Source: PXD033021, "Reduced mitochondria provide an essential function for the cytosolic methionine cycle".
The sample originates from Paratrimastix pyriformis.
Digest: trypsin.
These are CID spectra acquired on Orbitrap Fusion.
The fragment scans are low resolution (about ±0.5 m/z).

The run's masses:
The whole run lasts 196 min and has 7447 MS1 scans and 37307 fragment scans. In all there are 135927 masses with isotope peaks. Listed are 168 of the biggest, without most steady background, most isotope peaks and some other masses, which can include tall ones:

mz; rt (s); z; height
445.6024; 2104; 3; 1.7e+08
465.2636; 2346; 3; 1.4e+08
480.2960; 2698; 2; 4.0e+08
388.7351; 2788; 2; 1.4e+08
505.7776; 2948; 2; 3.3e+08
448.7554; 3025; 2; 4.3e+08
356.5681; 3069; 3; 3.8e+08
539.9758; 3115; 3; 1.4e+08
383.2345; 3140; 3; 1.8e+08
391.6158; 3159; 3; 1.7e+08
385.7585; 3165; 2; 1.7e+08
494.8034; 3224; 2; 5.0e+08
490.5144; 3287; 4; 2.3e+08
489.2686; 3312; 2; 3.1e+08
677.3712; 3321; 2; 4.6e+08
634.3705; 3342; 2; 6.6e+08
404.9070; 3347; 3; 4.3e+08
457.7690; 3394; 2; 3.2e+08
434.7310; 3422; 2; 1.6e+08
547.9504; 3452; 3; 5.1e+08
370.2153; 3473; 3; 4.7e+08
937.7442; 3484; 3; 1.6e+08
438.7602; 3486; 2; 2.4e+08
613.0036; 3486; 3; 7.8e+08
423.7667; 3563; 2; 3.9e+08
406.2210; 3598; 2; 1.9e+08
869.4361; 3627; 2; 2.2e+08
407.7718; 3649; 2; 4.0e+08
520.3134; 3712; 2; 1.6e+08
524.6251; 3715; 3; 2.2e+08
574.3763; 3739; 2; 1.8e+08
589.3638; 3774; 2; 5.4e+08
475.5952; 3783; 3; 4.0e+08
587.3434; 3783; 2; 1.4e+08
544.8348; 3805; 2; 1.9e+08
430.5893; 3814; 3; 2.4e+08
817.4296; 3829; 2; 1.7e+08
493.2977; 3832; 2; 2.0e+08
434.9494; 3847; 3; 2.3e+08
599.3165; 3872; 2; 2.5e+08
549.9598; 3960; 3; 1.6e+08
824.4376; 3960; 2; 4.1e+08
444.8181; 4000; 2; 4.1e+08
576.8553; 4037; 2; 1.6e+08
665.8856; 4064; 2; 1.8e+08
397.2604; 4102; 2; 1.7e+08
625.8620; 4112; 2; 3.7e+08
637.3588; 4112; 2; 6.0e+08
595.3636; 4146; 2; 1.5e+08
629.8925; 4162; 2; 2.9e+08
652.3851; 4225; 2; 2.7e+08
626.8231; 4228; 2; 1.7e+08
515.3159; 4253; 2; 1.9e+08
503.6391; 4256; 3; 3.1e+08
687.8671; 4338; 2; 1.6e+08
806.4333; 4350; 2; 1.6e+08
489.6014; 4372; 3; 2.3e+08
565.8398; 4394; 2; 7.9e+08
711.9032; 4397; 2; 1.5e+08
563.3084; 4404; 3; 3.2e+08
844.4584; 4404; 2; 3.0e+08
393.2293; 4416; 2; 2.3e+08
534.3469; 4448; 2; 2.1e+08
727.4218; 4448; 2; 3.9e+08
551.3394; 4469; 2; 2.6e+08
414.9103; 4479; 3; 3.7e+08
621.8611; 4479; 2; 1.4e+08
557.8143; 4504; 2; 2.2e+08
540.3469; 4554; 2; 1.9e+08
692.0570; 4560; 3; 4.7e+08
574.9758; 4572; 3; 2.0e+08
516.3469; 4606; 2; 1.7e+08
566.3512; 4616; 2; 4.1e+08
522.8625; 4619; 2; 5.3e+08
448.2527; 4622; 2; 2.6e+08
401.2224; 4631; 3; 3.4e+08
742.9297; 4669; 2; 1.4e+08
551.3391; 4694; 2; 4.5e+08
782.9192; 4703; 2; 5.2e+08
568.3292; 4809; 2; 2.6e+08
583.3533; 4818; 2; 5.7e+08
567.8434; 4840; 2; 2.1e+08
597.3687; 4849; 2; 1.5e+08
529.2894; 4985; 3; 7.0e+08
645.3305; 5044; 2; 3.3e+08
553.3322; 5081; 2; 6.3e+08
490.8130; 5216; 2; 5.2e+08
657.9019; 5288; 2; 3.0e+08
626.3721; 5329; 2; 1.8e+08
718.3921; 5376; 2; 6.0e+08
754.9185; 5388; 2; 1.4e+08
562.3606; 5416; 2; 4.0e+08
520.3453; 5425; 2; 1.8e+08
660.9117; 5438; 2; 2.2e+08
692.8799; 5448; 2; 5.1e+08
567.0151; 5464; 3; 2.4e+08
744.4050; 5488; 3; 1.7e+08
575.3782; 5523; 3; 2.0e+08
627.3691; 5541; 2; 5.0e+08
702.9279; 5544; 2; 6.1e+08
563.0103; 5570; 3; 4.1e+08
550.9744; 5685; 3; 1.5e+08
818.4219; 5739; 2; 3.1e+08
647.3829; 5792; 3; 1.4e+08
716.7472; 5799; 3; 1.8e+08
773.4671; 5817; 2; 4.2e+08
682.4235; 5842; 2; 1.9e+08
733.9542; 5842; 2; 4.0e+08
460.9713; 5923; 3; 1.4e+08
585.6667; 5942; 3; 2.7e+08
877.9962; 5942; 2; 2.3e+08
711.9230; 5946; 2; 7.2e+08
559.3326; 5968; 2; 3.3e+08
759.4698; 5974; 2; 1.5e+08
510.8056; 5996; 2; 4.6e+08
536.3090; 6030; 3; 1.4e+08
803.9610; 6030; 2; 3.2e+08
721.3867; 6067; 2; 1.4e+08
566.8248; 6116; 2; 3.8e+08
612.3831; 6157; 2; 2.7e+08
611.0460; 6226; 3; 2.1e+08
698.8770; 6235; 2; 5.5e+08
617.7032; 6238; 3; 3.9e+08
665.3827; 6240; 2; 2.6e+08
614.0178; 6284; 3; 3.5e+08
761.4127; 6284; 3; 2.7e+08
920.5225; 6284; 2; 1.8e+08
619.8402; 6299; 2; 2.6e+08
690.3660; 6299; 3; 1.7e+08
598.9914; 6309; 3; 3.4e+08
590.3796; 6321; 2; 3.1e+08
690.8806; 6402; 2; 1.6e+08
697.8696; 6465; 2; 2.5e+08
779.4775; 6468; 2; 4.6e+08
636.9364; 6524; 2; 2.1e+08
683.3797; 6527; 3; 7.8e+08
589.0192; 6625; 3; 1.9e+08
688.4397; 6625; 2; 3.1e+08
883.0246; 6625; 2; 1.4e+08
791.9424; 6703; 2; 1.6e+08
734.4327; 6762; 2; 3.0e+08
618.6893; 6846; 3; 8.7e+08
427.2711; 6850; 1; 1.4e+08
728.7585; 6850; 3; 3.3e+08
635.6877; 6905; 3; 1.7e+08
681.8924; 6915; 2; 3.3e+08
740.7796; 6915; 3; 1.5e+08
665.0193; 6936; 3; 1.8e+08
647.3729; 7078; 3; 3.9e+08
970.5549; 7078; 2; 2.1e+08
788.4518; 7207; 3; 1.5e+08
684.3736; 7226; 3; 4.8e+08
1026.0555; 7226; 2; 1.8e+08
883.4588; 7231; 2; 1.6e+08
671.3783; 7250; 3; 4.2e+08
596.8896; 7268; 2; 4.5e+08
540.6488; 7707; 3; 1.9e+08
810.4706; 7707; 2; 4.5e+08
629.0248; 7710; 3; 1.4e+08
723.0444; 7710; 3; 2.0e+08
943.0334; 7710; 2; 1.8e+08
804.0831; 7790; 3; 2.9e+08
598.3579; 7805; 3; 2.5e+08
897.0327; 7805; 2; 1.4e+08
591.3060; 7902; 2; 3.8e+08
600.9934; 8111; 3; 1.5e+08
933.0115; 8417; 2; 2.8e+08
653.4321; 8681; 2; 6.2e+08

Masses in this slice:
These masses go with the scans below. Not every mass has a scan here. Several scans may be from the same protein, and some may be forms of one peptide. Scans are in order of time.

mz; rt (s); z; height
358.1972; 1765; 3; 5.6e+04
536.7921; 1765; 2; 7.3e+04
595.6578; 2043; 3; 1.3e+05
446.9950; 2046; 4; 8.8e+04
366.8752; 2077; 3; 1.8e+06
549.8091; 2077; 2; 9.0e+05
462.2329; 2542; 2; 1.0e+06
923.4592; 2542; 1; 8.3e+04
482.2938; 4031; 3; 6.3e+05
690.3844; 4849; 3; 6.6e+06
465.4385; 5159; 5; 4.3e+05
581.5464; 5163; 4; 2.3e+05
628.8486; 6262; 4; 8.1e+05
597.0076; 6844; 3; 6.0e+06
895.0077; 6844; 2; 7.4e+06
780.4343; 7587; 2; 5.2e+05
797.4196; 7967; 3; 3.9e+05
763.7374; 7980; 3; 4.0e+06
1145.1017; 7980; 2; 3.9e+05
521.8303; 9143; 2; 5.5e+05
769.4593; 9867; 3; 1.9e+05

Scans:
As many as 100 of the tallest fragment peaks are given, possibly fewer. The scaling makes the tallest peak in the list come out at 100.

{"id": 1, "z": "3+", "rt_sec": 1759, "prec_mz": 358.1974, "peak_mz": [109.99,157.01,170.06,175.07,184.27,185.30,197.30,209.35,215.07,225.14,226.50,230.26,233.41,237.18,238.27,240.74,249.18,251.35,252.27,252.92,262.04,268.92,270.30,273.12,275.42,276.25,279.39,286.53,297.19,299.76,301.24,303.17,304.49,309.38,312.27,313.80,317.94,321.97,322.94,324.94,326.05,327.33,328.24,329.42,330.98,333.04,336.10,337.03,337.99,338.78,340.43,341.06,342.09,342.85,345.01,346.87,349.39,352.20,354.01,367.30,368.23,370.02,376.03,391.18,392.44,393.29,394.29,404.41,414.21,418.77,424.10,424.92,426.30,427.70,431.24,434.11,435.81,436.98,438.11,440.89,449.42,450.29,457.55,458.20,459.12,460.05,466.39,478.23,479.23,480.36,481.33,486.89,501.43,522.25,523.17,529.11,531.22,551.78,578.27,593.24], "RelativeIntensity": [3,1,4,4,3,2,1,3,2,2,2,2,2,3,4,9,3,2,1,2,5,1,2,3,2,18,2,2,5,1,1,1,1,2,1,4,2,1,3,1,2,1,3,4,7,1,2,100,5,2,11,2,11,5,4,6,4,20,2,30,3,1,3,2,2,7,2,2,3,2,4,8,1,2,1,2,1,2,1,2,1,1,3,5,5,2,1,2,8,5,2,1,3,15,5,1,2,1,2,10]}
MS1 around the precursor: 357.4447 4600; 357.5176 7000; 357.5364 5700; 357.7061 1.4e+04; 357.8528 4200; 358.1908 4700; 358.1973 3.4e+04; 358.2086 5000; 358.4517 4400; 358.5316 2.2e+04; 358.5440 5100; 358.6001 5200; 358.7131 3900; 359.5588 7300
Interpretation: (tmt)-HLAAM(ox)ER
Conf.: 0.95
Protein: E3 ubiquitin-protein ligase HACE1 (PAPYR_249, A0ABQ8UX17)
Marked peaks:
109.99  immonium H
175.07  y1
240.74  b2²⁺
276.25  b3²⁺
297.19  y5²⁺
352.20  precursor-H2O³⁺
367.30  b1
368.23  b1 iso1
522.25  y4
523.17  y4 iso1
593.24  y5

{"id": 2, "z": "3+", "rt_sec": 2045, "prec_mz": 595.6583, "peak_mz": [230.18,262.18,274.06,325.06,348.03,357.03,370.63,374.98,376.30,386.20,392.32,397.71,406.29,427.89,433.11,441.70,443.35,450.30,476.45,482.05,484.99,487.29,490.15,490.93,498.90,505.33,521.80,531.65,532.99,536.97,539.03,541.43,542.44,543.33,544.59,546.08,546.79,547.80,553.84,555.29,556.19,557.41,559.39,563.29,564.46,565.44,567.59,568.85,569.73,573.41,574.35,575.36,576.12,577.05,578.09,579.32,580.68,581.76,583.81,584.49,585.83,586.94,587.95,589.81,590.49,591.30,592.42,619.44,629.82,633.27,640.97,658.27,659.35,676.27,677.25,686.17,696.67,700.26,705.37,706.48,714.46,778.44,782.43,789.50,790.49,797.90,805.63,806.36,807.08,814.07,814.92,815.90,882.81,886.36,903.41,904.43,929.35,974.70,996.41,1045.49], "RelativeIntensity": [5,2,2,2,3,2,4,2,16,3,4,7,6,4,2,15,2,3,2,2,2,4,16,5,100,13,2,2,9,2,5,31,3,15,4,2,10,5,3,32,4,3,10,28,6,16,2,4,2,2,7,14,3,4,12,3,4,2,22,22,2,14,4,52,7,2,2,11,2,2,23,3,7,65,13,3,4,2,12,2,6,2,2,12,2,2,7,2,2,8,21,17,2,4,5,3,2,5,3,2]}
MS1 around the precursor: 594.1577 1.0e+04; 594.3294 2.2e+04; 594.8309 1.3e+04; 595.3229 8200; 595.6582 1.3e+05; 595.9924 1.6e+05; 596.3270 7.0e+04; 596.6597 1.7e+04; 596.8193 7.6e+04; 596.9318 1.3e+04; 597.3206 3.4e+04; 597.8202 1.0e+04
Interpretation: (tmt)-RGHC(cam)AANIGNEK(tmt)
Conf.: 0.99
Protein: Serine/threonine-protein phosphatase (PAPYR_4335, A0ABQ8UQI0)
Marked peaks:
376.30  y1
386.20  b1
441.70  b6²⁺
443.35  b2
487.29  y2-H2O
498.90  b7²⁺
505.33  y2
555.29  b8²⁺
563.29  b3-NH3
564.46  b3-NH3 iso1
583.81  b9²⁺
589.81  precursor-H2O³⁺
619.44  y3
640.97  b10²⁺
659.35  y4-NH3
676.27  y4
677.25  y4 iso1
705.37  b11²⁺
789.50  y5
790.49  y5 iso1

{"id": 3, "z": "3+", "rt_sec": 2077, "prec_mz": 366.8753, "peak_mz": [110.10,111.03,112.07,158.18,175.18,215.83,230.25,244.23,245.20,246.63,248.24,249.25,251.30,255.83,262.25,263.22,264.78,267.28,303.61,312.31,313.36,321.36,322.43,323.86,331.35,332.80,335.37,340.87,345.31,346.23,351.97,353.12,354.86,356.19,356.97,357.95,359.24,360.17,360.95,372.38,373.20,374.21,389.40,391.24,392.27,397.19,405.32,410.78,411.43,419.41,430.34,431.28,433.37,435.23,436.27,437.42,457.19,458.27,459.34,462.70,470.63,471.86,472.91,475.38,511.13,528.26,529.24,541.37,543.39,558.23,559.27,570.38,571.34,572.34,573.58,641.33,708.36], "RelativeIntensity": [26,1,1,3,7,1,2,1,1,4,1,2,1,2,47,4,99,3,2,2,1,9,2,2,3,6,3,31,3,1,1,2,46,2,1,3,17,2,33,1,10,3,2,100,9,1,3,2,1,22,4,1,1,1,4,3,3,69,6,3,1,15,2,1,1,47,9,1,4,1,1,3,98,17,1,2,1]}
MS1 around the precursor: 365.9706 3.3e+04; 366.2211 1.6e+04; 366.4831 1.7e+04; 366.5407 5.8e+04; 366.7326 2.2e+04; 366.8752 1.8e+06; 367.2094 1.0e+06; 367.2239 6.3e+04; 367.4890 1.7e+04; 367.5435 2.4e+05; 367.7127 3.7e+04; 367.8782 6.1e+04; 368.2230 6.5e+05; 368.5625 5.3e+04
Interpretation: (tmt)-EVLHESR
Conf.: 0.99
Protein: Xaa-Pro dipeptidase (PAPYR_15, A0ABQ8V168)
Marked peaks:
110.10  immonium H
175.18  y1
262.25  y2
264.78  y4²⁺
321.36  y5²⁺
354.86  b4²⁺
359.24  b1
360.17  b1 iso1
360.95  precursor-H2O³⁺
373.20  y3-H2O
391.24  y3
392.27  y3 iso1
419.41  b5²⁺
430.34  a2
458.27  b2
459.34  b2 iso1
462.70  b6²⁺
528.26  y4
529.24  y4 iso1
543.39  a3
571.34  b3
572.34  b3 iso1
641.33  y5

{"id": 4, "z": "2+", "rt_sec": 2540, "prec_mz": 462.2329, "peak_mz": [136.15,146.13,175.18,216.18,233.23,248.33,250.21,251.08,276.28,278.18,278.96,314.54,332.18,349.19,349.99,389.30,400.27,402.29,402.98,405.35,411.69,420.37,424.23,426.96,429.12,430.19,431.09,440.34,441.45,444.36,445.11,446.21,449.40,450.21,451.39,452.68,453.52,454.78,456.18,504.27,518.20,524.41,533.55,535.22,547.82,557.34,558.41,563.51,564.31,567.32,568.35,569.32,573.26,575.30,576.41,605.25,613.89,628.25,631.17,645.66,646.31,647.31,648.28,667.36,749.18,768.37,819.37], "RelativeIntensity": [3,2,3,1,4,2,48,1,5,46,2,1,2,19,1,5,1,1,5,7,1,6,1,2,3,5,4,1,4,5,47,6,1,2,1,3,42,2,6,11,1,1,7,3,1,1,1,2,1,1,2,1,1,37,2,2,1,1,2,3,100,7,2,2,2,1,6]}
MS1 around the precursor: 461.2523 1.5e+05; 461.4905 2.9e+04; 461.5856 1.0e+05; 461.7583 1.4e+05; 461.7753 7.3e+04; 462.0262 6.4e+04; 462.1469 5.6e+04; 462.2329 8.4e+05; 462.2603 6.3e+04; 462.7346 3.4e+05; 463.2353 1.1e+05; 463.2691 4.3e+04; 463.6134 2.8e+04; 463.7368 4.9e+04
Interpretation: NYAADITR
Conf.: 0.99
Protein: Xaa-Pro dipeptidase (PAPYR_15, A0ABQ8V168)
Marked peaks:
136.15  immonium Y
175.18  y1
250.21  a2
276.28  y2
278.18  b2
332.18  b3-NH3
349.19  b3
389.30  y3
405.35  y7²⁺
420.37  b4
453.52  precursor-H2O²⁺
504.27  y4
535.22  b5
575.30  y5
576.41  y5 iso1
646.31  y6
647.31  y6 iso1

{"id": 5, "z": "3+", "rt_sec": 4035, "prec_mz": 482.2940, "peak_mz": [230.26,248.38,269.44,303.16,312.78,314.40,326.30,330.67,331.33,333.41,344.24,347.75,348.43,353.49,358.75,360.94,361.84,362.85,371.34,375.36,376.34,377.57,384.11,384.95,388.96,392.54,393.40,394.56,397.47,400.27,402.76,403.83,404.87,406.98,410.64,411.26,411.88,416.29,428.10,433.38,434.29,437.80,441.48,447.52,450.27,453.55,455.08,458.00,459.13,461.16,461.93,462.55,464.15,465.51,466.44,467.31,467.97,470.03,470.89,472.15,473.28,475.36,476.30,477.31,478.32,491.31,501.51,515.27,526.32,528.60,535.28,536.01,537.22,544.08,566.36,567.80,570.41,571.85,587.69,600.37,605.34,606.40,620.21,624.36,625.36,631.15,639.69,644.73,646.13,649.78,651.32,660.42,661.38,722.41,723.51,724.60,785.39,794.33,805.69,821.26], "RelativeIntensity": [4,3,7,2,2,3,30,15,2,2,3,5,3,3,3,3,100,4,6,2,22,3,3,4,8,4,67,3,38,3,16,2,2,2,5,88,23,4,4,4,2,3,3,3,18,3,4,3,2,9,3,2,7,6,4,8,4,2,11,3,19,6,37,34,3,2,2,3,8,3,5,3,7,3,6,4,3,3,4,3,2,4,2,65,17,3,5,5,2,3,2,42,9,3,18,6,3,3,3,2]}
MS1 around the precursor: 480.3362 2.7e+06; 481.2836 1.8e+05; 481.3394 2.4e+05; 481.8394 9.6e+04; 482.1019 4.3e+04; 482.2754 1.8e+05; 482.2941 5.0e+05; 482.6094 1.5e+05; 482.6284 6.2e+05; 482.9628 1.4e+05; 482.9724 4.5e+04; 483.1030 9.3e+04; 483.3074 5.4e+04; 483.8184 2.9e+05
Interpretation: (tmt)-GLHNAVFTK(tmt)
Conf.: 0.99
Protein: CAAX prenyl protease 2/Lysostaphin resistance protein A-like domain-containing protein (PAPYR_7671, A0ABQ8UFP5)
Marked peaks:
326.30  b4²⁺
361.84  b5²⁺
376.34  y1
397.47  y5²⁺
400.27  b2
411.26  b6²⁺
476.30  precursor-H2O³⁺
526.32  b8-H2O²⁺
624.36  y3
625.36  y3 iso1
651.32  b4
722.41  b5
723.51  y4
724.60  y4 iso1

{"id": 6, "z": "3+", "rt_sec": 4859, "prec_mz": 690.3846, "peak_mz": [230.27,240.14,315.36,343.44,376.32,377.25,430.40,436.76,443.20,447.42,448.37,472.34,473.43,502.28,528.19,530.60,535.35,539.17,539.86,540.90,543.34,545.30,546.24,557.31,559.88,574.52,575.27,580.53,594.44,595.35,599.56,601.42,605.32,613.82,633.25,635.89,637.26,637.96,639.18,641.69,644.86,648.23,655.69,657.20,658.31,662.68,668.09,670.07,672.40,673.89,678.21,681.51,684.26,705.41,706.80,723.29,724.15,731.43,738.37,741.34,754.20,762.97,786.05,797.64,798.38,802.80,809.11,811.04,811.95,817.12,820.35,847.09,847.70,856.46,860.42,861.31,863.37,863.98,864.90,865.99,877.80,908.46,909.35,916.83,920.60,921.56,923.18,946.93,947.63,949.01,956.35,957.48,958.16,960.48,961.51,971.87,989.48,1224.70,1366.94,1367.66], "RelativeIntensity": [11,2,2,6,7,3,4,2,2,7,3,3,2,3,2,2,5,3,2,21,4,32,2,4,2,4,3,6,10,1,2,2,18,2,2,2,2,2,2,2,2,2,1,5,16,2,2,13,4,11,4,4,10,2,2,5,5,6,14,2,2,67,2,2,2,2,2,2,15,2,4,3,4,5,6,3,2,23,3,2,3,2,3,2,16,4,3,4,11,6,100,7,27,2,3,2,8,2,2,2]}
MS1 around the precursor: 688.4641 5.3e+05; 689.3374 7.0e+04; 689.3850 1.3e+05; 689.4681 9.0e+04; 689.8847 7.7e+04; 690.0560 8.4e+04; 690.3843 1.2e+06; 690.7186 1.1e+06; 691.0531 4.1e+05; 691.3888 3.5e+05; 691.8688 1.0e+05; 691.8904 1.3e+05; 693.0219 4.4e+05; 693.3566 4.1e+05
Interpretation: (tmt)-LSDGEEEK(tmt)EFAK(tmt)
Conf.: 0.99
Protein: Palmitoyltransferase (PAPYR_3631, A0ABQ8UM32)
Marked peaks:
343.44  b1
376.32  y1
447.42  y2
540.90  y5²⁺
545.30  b3
546.24  b3 iso1
594.44  y3
595.35  y3 iso1
605.32  y6²⁺
670.07  y7²⁺
673.89  b8²⁺
731.43  b5
738.37  b9²⁺
762.97  y9²⁺
847.70  b11²⁺
860.42  b6
861.31  b6 iso1
863.98  y11²⁺
989.48  b7

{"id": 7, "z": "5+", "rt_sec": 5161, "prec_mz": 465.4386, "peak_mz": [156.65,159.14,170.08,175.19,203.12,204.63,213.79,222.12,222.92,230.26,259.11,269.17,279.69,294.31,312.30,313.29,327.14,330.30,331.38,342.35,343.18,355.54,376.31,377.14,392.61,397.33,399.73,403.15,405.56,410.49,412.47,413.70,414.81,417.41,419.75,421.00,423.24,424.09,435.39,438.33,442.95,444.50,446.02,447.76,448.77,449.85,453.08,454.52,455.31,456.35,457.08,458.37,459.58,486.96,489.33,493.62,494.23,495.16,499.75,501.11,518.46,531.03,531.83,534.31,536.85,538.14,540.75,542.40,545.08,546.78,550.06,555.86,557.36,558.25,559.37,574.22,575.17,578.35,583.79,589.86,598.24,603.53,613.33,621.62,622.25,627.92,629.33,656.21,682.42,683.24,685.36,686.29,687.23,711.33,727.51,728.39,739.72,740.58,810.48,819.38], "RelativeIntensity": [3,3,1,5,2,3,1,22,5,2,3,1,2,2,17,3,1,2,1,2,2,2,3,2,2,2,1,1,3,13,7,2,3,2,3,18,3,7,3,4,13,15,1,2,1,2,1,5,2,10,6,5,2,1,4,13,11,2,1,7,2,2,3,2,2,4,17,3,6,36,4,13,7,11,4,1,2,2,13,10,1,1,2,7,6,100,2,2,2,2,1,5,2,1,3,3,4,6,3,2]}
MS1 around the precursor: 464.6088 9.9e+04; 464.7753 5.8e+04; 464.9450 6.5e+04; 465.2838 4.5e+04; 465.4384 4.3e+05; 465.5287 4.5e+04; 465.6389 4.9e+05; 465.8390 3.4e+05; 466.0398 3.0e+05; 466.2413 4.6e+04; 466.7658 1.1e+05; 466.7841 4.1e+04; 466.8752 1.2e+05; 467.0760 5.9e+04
Interpretation: (tmt)-TIIEHMRPGVDWTDMHR
Conf.: 0.99
Protein: Xaa-Pro dipeptidase (PAPYR_15, A0ABQ8V168)
Marked peaks:
159.14  immonium W
175.19  y1
222.12  y3²⁺
312.30  y2
442.95  y3
444.50  b2
493.62  b11³⁺
546.78  y13³⁺
555.86  b7²⁺ or b12³⁺
557.36  b3
558.25  y4
559.37  y4 iso1
589.86  y14³⁺
627.92  b14³⁺

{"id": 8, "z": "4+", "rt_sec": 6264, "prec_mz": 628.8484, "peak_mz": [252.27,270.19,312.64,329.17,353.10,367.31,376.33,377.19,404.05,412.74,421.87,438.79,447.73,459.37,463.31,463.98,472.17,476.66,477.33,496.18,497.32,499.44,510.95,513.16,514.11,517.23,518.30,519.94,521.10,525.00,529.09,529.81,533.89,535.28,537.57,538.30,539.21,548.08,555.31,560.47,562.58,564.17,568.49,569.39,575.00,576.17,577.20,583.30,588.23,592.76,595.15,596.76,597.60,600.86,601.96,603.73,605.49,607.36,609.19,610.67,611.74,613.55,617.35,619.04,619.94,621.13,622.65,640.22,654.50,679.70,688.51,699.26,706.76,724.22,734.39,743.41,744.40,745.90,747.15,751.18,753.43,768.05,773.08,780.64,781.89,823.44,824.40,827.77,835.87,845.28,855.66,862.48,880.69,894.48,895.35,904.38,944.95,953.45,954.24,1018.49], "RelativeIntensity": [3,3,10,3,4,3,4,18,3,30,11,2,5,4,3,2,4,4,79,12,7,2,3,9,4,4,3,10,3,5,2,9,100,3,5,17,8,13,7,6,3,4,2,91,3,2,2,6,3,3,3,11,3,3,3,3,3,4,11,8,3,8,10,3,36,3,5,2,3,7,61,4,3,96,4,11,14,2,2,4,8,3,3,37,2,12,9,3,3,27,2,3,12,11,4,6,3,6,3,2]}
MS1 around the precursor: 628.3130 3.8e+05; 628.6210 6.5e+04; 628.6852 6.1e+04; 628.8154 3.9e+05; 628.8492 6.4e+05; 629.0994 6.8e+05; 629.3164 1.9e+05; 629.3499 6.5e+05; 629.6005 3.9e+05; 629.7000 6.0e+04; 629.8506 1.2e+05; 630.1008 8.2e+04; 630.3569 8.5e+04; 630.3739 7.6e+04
Interpretation: (tmt)-HEQEAELALPATVAVDHAILR
Conf.: 0.98
Protein: Xaa-Pro dipeptidase (PAPYR_15, A0ABQ8V168)
Marked peaks:
312.64  b3²⁺
377.19  b4²⁺
412.74  b5²⁺
421.87  y12³⁺
472.17  y4
477.33  b6²⁺
496.18  b2
533.89  b7²⁺
548.08  y10²⁺
569.39  b8²⁺
583.30  y11²⁺
609.19  y5
688.51  y13²⁺
724.22  y6 or y14²⁺
780.64  y15²⁺
823.44  y7
845.28  b14²⁺ or y16²⁺
880.69  y17²⁺
894.48  y8
895.35  y8 iso1
953.45  b6

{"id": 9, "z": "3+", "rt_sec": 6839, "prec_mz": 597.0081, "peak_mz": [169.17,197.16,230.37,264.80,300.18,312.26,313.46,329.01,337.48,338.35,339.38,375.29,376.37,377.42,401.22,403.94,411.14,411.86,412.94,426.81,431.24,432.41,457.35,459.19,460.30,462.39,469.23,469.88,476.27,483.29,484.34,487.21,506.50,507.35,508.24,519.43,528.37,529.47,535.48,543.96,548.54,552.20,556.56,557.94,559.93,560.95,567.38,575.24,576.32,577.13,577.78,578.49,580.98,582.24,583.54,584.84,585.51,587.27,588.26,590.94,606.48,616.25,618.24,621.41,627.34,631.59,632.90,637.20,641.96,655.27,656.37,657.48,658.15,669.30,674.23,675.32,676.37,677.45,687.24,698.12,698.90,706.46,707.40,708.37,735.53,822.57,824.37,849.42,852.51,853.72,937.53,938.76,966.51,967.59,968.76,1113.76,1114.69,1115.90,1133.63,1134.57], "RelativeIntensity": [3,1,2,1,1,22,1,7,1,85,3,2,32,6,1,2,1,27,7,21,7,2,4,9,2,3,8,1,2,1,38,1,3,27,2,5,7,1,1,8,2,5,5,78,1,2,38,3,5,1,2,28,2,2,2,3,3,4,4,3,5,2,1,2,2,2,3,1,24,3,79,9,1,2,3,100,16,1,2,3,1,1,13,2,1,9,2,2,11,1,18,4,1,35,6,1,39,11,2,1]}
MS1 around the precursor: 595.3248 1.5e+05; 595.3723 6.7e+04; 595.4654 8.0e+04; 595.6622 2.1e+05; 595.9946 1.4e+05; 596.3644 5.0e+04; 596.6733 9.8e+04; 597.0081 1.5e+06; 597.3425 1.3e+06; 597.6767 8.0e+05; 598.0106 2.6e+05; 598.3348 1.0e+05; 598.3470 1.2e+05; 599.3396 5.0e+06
Interpretation: (tmt)-NLAQPVDFPAMK(tmt)
Conf.: 0.99
Protein: Palmitoyltransferase (PAPYR_3631, A0ABQ8UM32)
Marked peaks:
338.35  y4²⁺
376.37  y1
377.42  y1 iso1
411.86  y5²⁺
426.81  b6²⁺
457.35  b2
469.23  y6²⁺
484.34  b7²⁺
507.35  y2
508.24  y2 iso1
528.37  b3
529.47  b3 iso1
557.94  b8²⁺
567.38  y8²⁺
578.49  y3
606.48  b9²⁺
632.90  b10-H2O²⁺
641.96  b10²⁺
656.37  b4
675.32  y4
676.37  y4 iso1
707.40  b11²⁺
822.57  y5
852.51  b6
937.53  y6
967.59  b7
968.76  b7 iso1
1114.69  b8

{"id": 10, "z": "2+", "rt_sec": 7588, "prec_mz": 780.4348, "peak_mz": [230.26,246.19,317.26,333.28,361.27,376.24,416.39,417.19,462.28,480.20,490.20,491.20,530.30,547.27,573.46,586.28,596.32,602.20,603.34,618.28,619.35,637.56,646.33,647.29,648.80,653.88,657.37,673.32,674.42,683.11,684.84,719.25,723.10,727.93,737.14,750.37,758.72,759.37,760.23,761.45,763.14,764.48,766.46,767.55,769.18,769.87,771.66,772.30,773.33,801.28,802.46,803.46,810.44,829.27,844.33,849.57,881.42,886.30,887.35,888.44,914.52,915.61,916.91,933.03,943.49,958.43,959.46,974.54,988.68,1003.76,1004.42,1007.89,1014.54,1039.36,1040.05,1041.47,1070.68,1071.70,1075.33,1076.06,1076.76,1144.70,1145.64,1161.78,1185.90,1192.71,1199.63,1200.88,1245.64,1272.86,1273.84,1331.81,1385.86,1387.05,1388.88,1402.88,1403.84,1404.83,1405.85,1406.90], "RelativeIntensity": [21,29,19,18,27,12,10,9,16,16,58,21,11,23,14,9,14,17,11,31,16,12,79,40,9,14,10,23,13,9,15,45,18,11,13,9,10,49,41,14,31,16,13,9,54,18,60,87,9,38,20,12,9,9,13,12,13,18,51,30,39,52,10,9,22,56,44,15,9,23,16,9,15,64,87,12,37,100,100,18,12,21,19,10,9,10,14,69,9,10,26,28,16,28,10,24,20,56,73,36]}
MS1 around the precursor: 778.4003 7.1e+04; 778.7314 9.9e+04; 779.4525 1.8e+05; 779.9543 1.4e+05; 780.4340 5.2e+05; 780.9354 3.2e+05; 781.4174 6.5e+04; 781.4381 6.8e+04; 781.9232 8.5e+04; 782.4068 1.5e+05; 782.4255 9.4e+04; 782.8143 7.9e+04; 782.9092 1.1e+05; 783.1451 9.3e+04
Interpretation: (tmt)-MEGVLQAWQLR
Conf.: 0.99
Protein: TAR RNA loop binding protein (PAPYR_5422, A0ABQ8UJA2)
Marked peaks:
361.27  b1
462.28  a2
490.20  b2
491.20  b2 iso1
547.27  b3
602.20  y4
618.28  a4
646.33  b4
647.29  b4 iso1
673.32  y5
674.42  y5 iso1
759.37  b5
771.66  precursor-H2O²⁺
801.28  y6
802.46  y6 iso1
887.35  b6
888.44  b6 iso1
914.52  y7
958.43  b7
959.46  b7 iso1
1070.68  y9
1199.63  y10

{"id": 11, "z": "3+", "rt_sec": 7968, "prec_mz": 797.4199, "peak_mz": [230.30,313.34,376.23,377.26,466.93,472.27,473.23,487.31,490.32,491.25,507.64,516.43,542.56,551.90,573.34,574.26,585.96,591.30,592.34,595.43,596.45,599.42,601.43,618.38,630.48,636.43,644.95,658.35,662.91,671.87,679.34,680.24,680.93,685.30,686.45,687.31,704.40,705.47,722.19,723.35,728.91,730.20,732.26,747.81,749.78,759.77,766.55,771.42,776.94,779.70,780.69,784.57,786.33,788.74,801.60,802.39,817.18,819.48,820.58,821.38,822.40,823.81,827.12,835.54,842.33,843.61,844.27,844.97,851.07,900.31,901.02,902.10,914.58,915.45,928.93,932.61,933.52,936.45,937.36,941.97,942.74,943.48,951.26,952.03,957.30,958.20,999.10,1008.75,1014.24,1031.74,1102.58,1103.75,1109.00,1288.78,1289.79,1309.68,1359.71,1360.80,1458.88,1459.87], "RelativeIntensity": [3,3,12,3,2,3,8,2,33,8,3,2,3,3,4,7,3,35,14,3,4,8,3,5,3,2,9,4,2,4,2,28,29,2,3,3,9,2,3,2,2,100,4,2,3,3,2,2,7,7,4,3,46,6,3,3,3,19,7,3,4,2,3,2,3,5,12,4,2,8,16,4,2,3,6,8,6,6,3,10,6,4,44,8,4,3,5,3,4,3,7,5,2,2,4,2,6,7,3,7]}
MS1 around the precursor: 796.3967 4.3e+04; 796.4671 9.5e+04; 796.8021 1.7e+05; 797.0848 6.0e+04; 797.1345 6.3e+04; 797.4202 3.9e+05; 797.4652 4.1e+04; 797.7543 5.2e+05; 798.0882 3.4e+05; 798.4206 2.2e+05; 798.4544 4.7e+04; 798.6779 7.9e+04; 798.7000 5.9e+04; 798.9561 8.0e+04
Interpretation: (tmt)-TGVNEPDC(cam)WAVLDLTNK(tmt)
Conf.: 0.99
Protein: Xaa-Pro dipeptidase (PAPYR_15, A0ABQ8V168)
Marked peaks:
376.23  y1
377.26  y1 iso1
472.27  y2-H2O
473.23  y2-NH3
487.31  b3
490.32  y2
491.25  y2 iso1
574.26  y3-NH3
591.30  y3
592.34  y3 iso1
601.43  b4
644.95  y9²⁺ or b9²⁺
680.24  b10²⁺
704.40  y4
705.47  y4 iso1
730.20  b11²⁺ or b5
786.33  b12²⁺
819.48  y5
820.58  y5 iso1
844.27  b13²⁺
900.31  b14²⁺
915.45  y6-NH3
932.61  y6
933.52  y6 iso1
941.97  b15-H2O²⁺
951.26  b15²⁺
1288.78  y9
1359.71  b10

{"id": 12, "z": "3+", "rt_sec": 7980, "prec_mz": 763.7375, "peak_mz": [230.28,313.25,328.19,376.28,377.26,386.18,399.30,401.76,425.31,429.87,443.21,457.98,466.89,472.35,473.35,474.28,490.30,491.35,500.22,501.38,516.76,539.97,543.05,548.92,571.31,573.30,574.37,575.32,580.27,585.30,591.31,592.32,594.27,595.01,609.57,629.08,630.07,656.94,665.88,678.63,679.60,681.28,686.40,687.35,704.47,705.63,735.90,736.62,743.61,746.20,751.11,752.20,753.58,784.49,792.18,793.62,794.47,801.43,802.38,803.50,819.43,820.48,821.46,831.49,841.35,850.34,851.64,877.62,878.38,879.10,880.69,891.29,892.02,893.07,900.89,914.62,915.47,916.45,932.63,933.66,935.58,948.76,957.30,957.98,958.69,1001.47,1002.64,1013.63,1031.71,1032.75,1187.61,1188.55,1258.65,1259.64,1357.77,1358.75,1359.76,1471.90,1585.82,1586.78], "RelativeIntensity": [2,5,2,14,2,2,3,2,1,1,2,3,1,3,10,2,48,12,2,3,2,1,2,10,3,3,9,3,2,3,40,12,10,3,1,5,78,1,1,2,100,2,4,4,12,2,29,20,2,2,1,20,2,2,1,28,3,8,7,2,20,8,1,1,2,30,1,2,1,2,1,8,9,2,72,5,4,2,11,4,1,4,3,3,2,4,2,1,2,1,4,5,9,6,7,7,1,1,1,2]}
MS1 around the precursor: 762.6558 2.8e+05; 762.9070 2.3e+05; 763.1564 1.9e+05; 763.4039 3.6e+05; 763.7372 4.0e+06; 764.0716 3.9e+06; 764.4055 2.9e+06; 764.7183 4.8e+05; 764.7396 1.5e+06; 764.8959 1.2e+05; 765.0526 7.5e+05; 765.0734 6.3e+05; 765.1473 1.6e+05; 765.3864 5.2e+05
Against scan 11, the neutral mass is about 101.05 Da lighter. Shared peaks include that scan's y1, y2, y3, y4, y5 and y6. Shifted by that mass, divided by the ion's charge: that scan's b10 to 1258.65 (b9 here), b10²⁺ to 630.07 (b9²⁺ here), b12²⁺ to 735.90 (b11²⁺ here), b13²⁺ to 793.62 (b12²⁺ here), b15²⁺ to 900.89 (b14²⁺ here).
Interpretation: (tmt)-GVNEPDC(cam)WAVLDLTNK(tmt)
Conf.: 0.99
Protein: Xaa-Pro dipeptidase (PAPYR_15, A0ABQ8V168)
Marked peaks:
376.28  y1
377.26  y1 iso1
473.35  y2-NH3
474.28  y2-NH3 iso1
490.30  y2
491.35  y2 iso1
573.30  y3-H2O
574.37  y3-NH3
575.32  y3-NH3 iso1
585.30  b8-H2O²⁺
591.31  y3
592.32  y3 iso1
594.27  b8²⁺
630.07  b9²⁺
679.60  b10²⁺
686.40  y4-H2O
704.47  y4
705.63  y4 iso1
735.90  b11²⁺
793.62  b12²⁺
801.43  y5-H2O
819.43  y5
820.48  y5 iso1
841.35  b6
850.34  b13²⁺
900.89  b14²⁺
914.62  y6-H2O
932.63  y6
933.66  y6 iso1
1001.47  b7
1002.64  b7 iso1
1187.61  b8
1258.65  b9
1259.64  b9 iso1
1357.77  b10
1358.75  b10 iso1

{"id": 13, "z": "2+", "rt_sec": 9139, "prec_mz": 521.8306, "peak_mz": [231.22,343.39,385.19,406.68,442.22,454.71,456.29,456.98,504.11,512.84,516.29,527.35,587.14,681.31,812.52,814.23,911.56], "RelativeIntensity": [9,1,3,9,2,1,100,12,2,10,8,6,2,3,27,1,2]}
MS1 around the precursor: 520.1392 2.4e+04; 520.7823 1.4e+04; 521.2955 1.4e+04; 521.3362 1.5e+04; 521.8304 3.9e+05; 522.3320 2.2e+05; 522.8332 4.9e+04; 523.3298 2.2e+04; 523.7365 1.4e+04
Interpretation: (tmt)-ILAPGMVL
Conf.: 0.99
Protein: Xaa-Pro dipeptidase (PAPYR_15, A0ABQ8V168)
Marked peaks:
231.22  y2
456.29  b2
512.84  precursor-H2O²⁺
516.29  y5
527.35  b3
681.31  b5
812.52  b6
911.56  b7

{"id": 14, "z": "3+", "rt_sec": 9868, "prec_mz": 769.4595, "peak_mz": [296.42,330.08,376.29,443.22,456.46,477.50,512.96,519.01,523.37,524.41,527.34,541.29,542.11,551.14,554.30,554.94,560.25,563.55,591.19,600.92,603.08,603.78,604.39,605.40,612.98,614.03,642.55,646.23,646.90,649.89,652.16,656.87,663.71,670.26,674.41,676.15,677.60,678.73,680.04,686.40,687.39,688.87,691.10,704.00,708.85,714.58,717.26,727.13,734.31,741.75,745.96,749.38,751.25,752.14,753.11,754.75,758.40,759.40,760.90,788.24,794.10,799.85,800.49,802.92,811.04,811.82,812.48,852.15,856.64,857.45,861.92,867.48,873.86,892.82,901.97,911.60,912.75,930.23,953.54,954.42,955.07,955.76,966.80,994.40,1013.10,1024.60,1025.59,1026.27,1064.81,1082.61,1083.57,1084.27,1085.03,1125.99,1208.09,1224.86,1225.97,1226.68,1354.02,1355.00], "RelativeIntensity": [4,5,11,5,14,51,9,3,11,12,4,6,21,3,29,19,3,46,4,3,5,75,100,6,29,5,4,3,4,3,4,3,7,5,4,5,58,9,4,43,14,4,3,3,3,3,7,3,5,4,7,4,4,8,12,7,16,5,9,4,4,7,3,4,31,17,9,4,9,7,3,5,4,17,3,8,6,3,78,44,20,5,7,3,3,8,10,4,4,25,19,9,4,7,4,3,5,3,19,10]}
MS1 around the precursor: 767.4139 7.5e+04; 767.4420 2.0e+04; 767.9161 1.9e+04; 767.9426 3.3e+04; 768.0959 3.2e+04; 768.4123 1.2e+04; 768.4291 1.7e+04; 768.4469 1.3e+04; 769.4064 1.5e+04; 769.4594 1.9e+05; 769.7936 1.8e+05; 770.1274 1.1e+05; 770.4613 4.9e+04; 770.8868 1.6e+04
Relative to scan 13, the neutral mass is about 1263.71 Da heavier. Shared peaks include that scan's b3, b6 and b7.
Interpretation: (tmt)-ILAPGMVLTVEPGIYFK(tmt)
Conf.: 0.99
Protein: Xaa-Pro dipeptidase (PAPYR_15, A0ABQ8V168)
Marked peaks:
376.29  y1
456.46  b2 or b7²⁺
477.50  y6²⁺
512.96  b8²⁺
523.37  y2
527.34  b3
542.11  y7²⁺
554.30  b9-H2O²⁺
563.55  b9²⁺
603.78  b10-H2O²⁺
612.98  b10²⁺
677.60  b11²⁺
686.40  y3
687.39  y3 iso1
811.04  b14²⁺
812.48  b6
856.64  y5
892.82  b15²⁺
911.60  b7
953.54  y6
954.42  y6 iso1
1024.60  b8
1082.61  y7
1083.57  y7 iso1
1224.86  b10

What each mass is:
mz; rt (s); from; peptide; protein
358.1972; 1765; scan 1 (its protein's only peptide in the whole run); (tmt)-HLAAM(ox)ER; E3 ubiquitin-protein ligase HACE1 (A0ABQ8UX17) (rests on one peptide)
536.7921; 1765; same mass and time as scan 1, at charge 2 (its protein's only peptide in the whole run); (tmt)-HLAAM(ox)ER; E3 ubiquitin-protein ligase HACE1 (A0ABQ8UX17) (rests on one peptide)
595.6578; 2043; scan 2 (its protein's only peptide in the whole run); (tmt)-RGHC(cam)AANIGNEK(tmt); Serine/threonine-protein phosphatase (A0ABQ8UQI0) (rests on one peptide)
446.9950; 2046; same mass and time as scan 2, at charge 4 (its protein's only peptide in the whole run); (tmt)-RGHC(cam)AANIGNEK(tmt); Serine/threonine-protein phosphatase (A0ABQ8UQI0) (rests on one peptide)
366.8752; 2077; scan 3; (tmt)-EVLHESR; Xaa-Pro dipeptidase (A0ABQ8V168)
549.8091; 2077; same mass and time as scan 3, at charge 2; (tmt)-EVLHESR; Xaa-Pro dipeptidase (A0ABQ8V168)
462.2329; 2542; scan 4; NYAADITR; Xaa-Pro dipeptidase (A0ABQ8V168)
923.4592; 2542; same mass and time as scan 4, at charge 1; NYAADITR; Xaa-Pro dipeptidase (A0ABQ8V168)
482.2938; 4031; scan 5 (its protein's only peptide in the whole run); (tmt)-GLHNAVFTK(tmt); CAAX prenyl protease 2/Lysostaphin resistance protein A-like domain-containing protein (A0ABQ8UFP5) (rests on one peptide)
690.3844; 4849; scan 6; (tmt)-LSDGEEEK(tmt)EFAK(tmt); Palmitoyltransferase (A0ABQ8UM32)
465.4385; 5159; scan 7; (tmt)-TIIEHMRPGVDWTDMHR; Xaa-Pro dipeptidase (A0ABQ8V168)
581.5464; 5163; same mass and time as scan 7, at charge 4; (tmt)-TIIEHMRPGVDWTDMHR; Xaa-Pro dipeptidase (A0ABQ8V168)
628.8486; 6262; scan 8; (tmt)-HEQEAELALPATVAVDHAILR; Xaa-Pro dipeptidase (A0ABQ8V168)
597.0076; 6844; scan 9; (tmt)-NLAQPVDFPAMK(tmt); Palmitoyltransferase (A0ABQ8UM32)
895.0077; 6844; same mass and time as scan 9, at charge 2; (tmt)-NLAQPVDFPAMK(tmt); Palmitoyltransferase (A0ABQ8UM32)
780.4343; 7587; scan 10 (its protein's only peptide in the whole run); (tmt)-MEGVLQAWQLR; TAR RNA loop binding protein (A0ABQ8UJA2) (rests on one peptide)
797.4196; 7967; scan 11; (tmt)-TGVNEPDC(cam)WAVLDLTNK(tmt); Xaa-Pro dipeptidase (A0ABQ8V168)
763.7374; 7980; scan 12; (tmt)-GVNEPDC(cam)WAVLDLTNK(tmt); Xaa-Pro dipeptidase (A0ABQ8V168)
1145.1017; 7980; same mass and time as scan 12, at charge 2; (tmt)-GVNEPDC(cam)WAVLDLTNK(tmt); Xaa-Pro dipeptidase (A0ABQ8V168)
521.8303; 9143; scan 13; (tmt)-ILAPGMVL; Xaa-Pro dipeptidase (A0ABQ8V168)
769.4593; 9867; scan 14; (tmt)-ILAPGMVLTVEPGIYFK(tmt); Xaa-Pro dipeptidase (A0ABQ8V168)

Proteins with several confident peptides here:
- Scans 3, 4, 7, 8, 11, 12, 13 and 14: 8 peptides of Xaa-Pro dipeptidase (PAPYR_15, A0ABQ8V168). These scans cover residues 81-97, 162-189, 286-293, 318-334 and 405-421 of its 488 residues.
- Scans 6 and 9: 2 peptides of Palmitoyltransferase (PAPYR_3631, A0ABQ8UM32). These scans cover residues 294-305 and 360-371 of its 872 residues.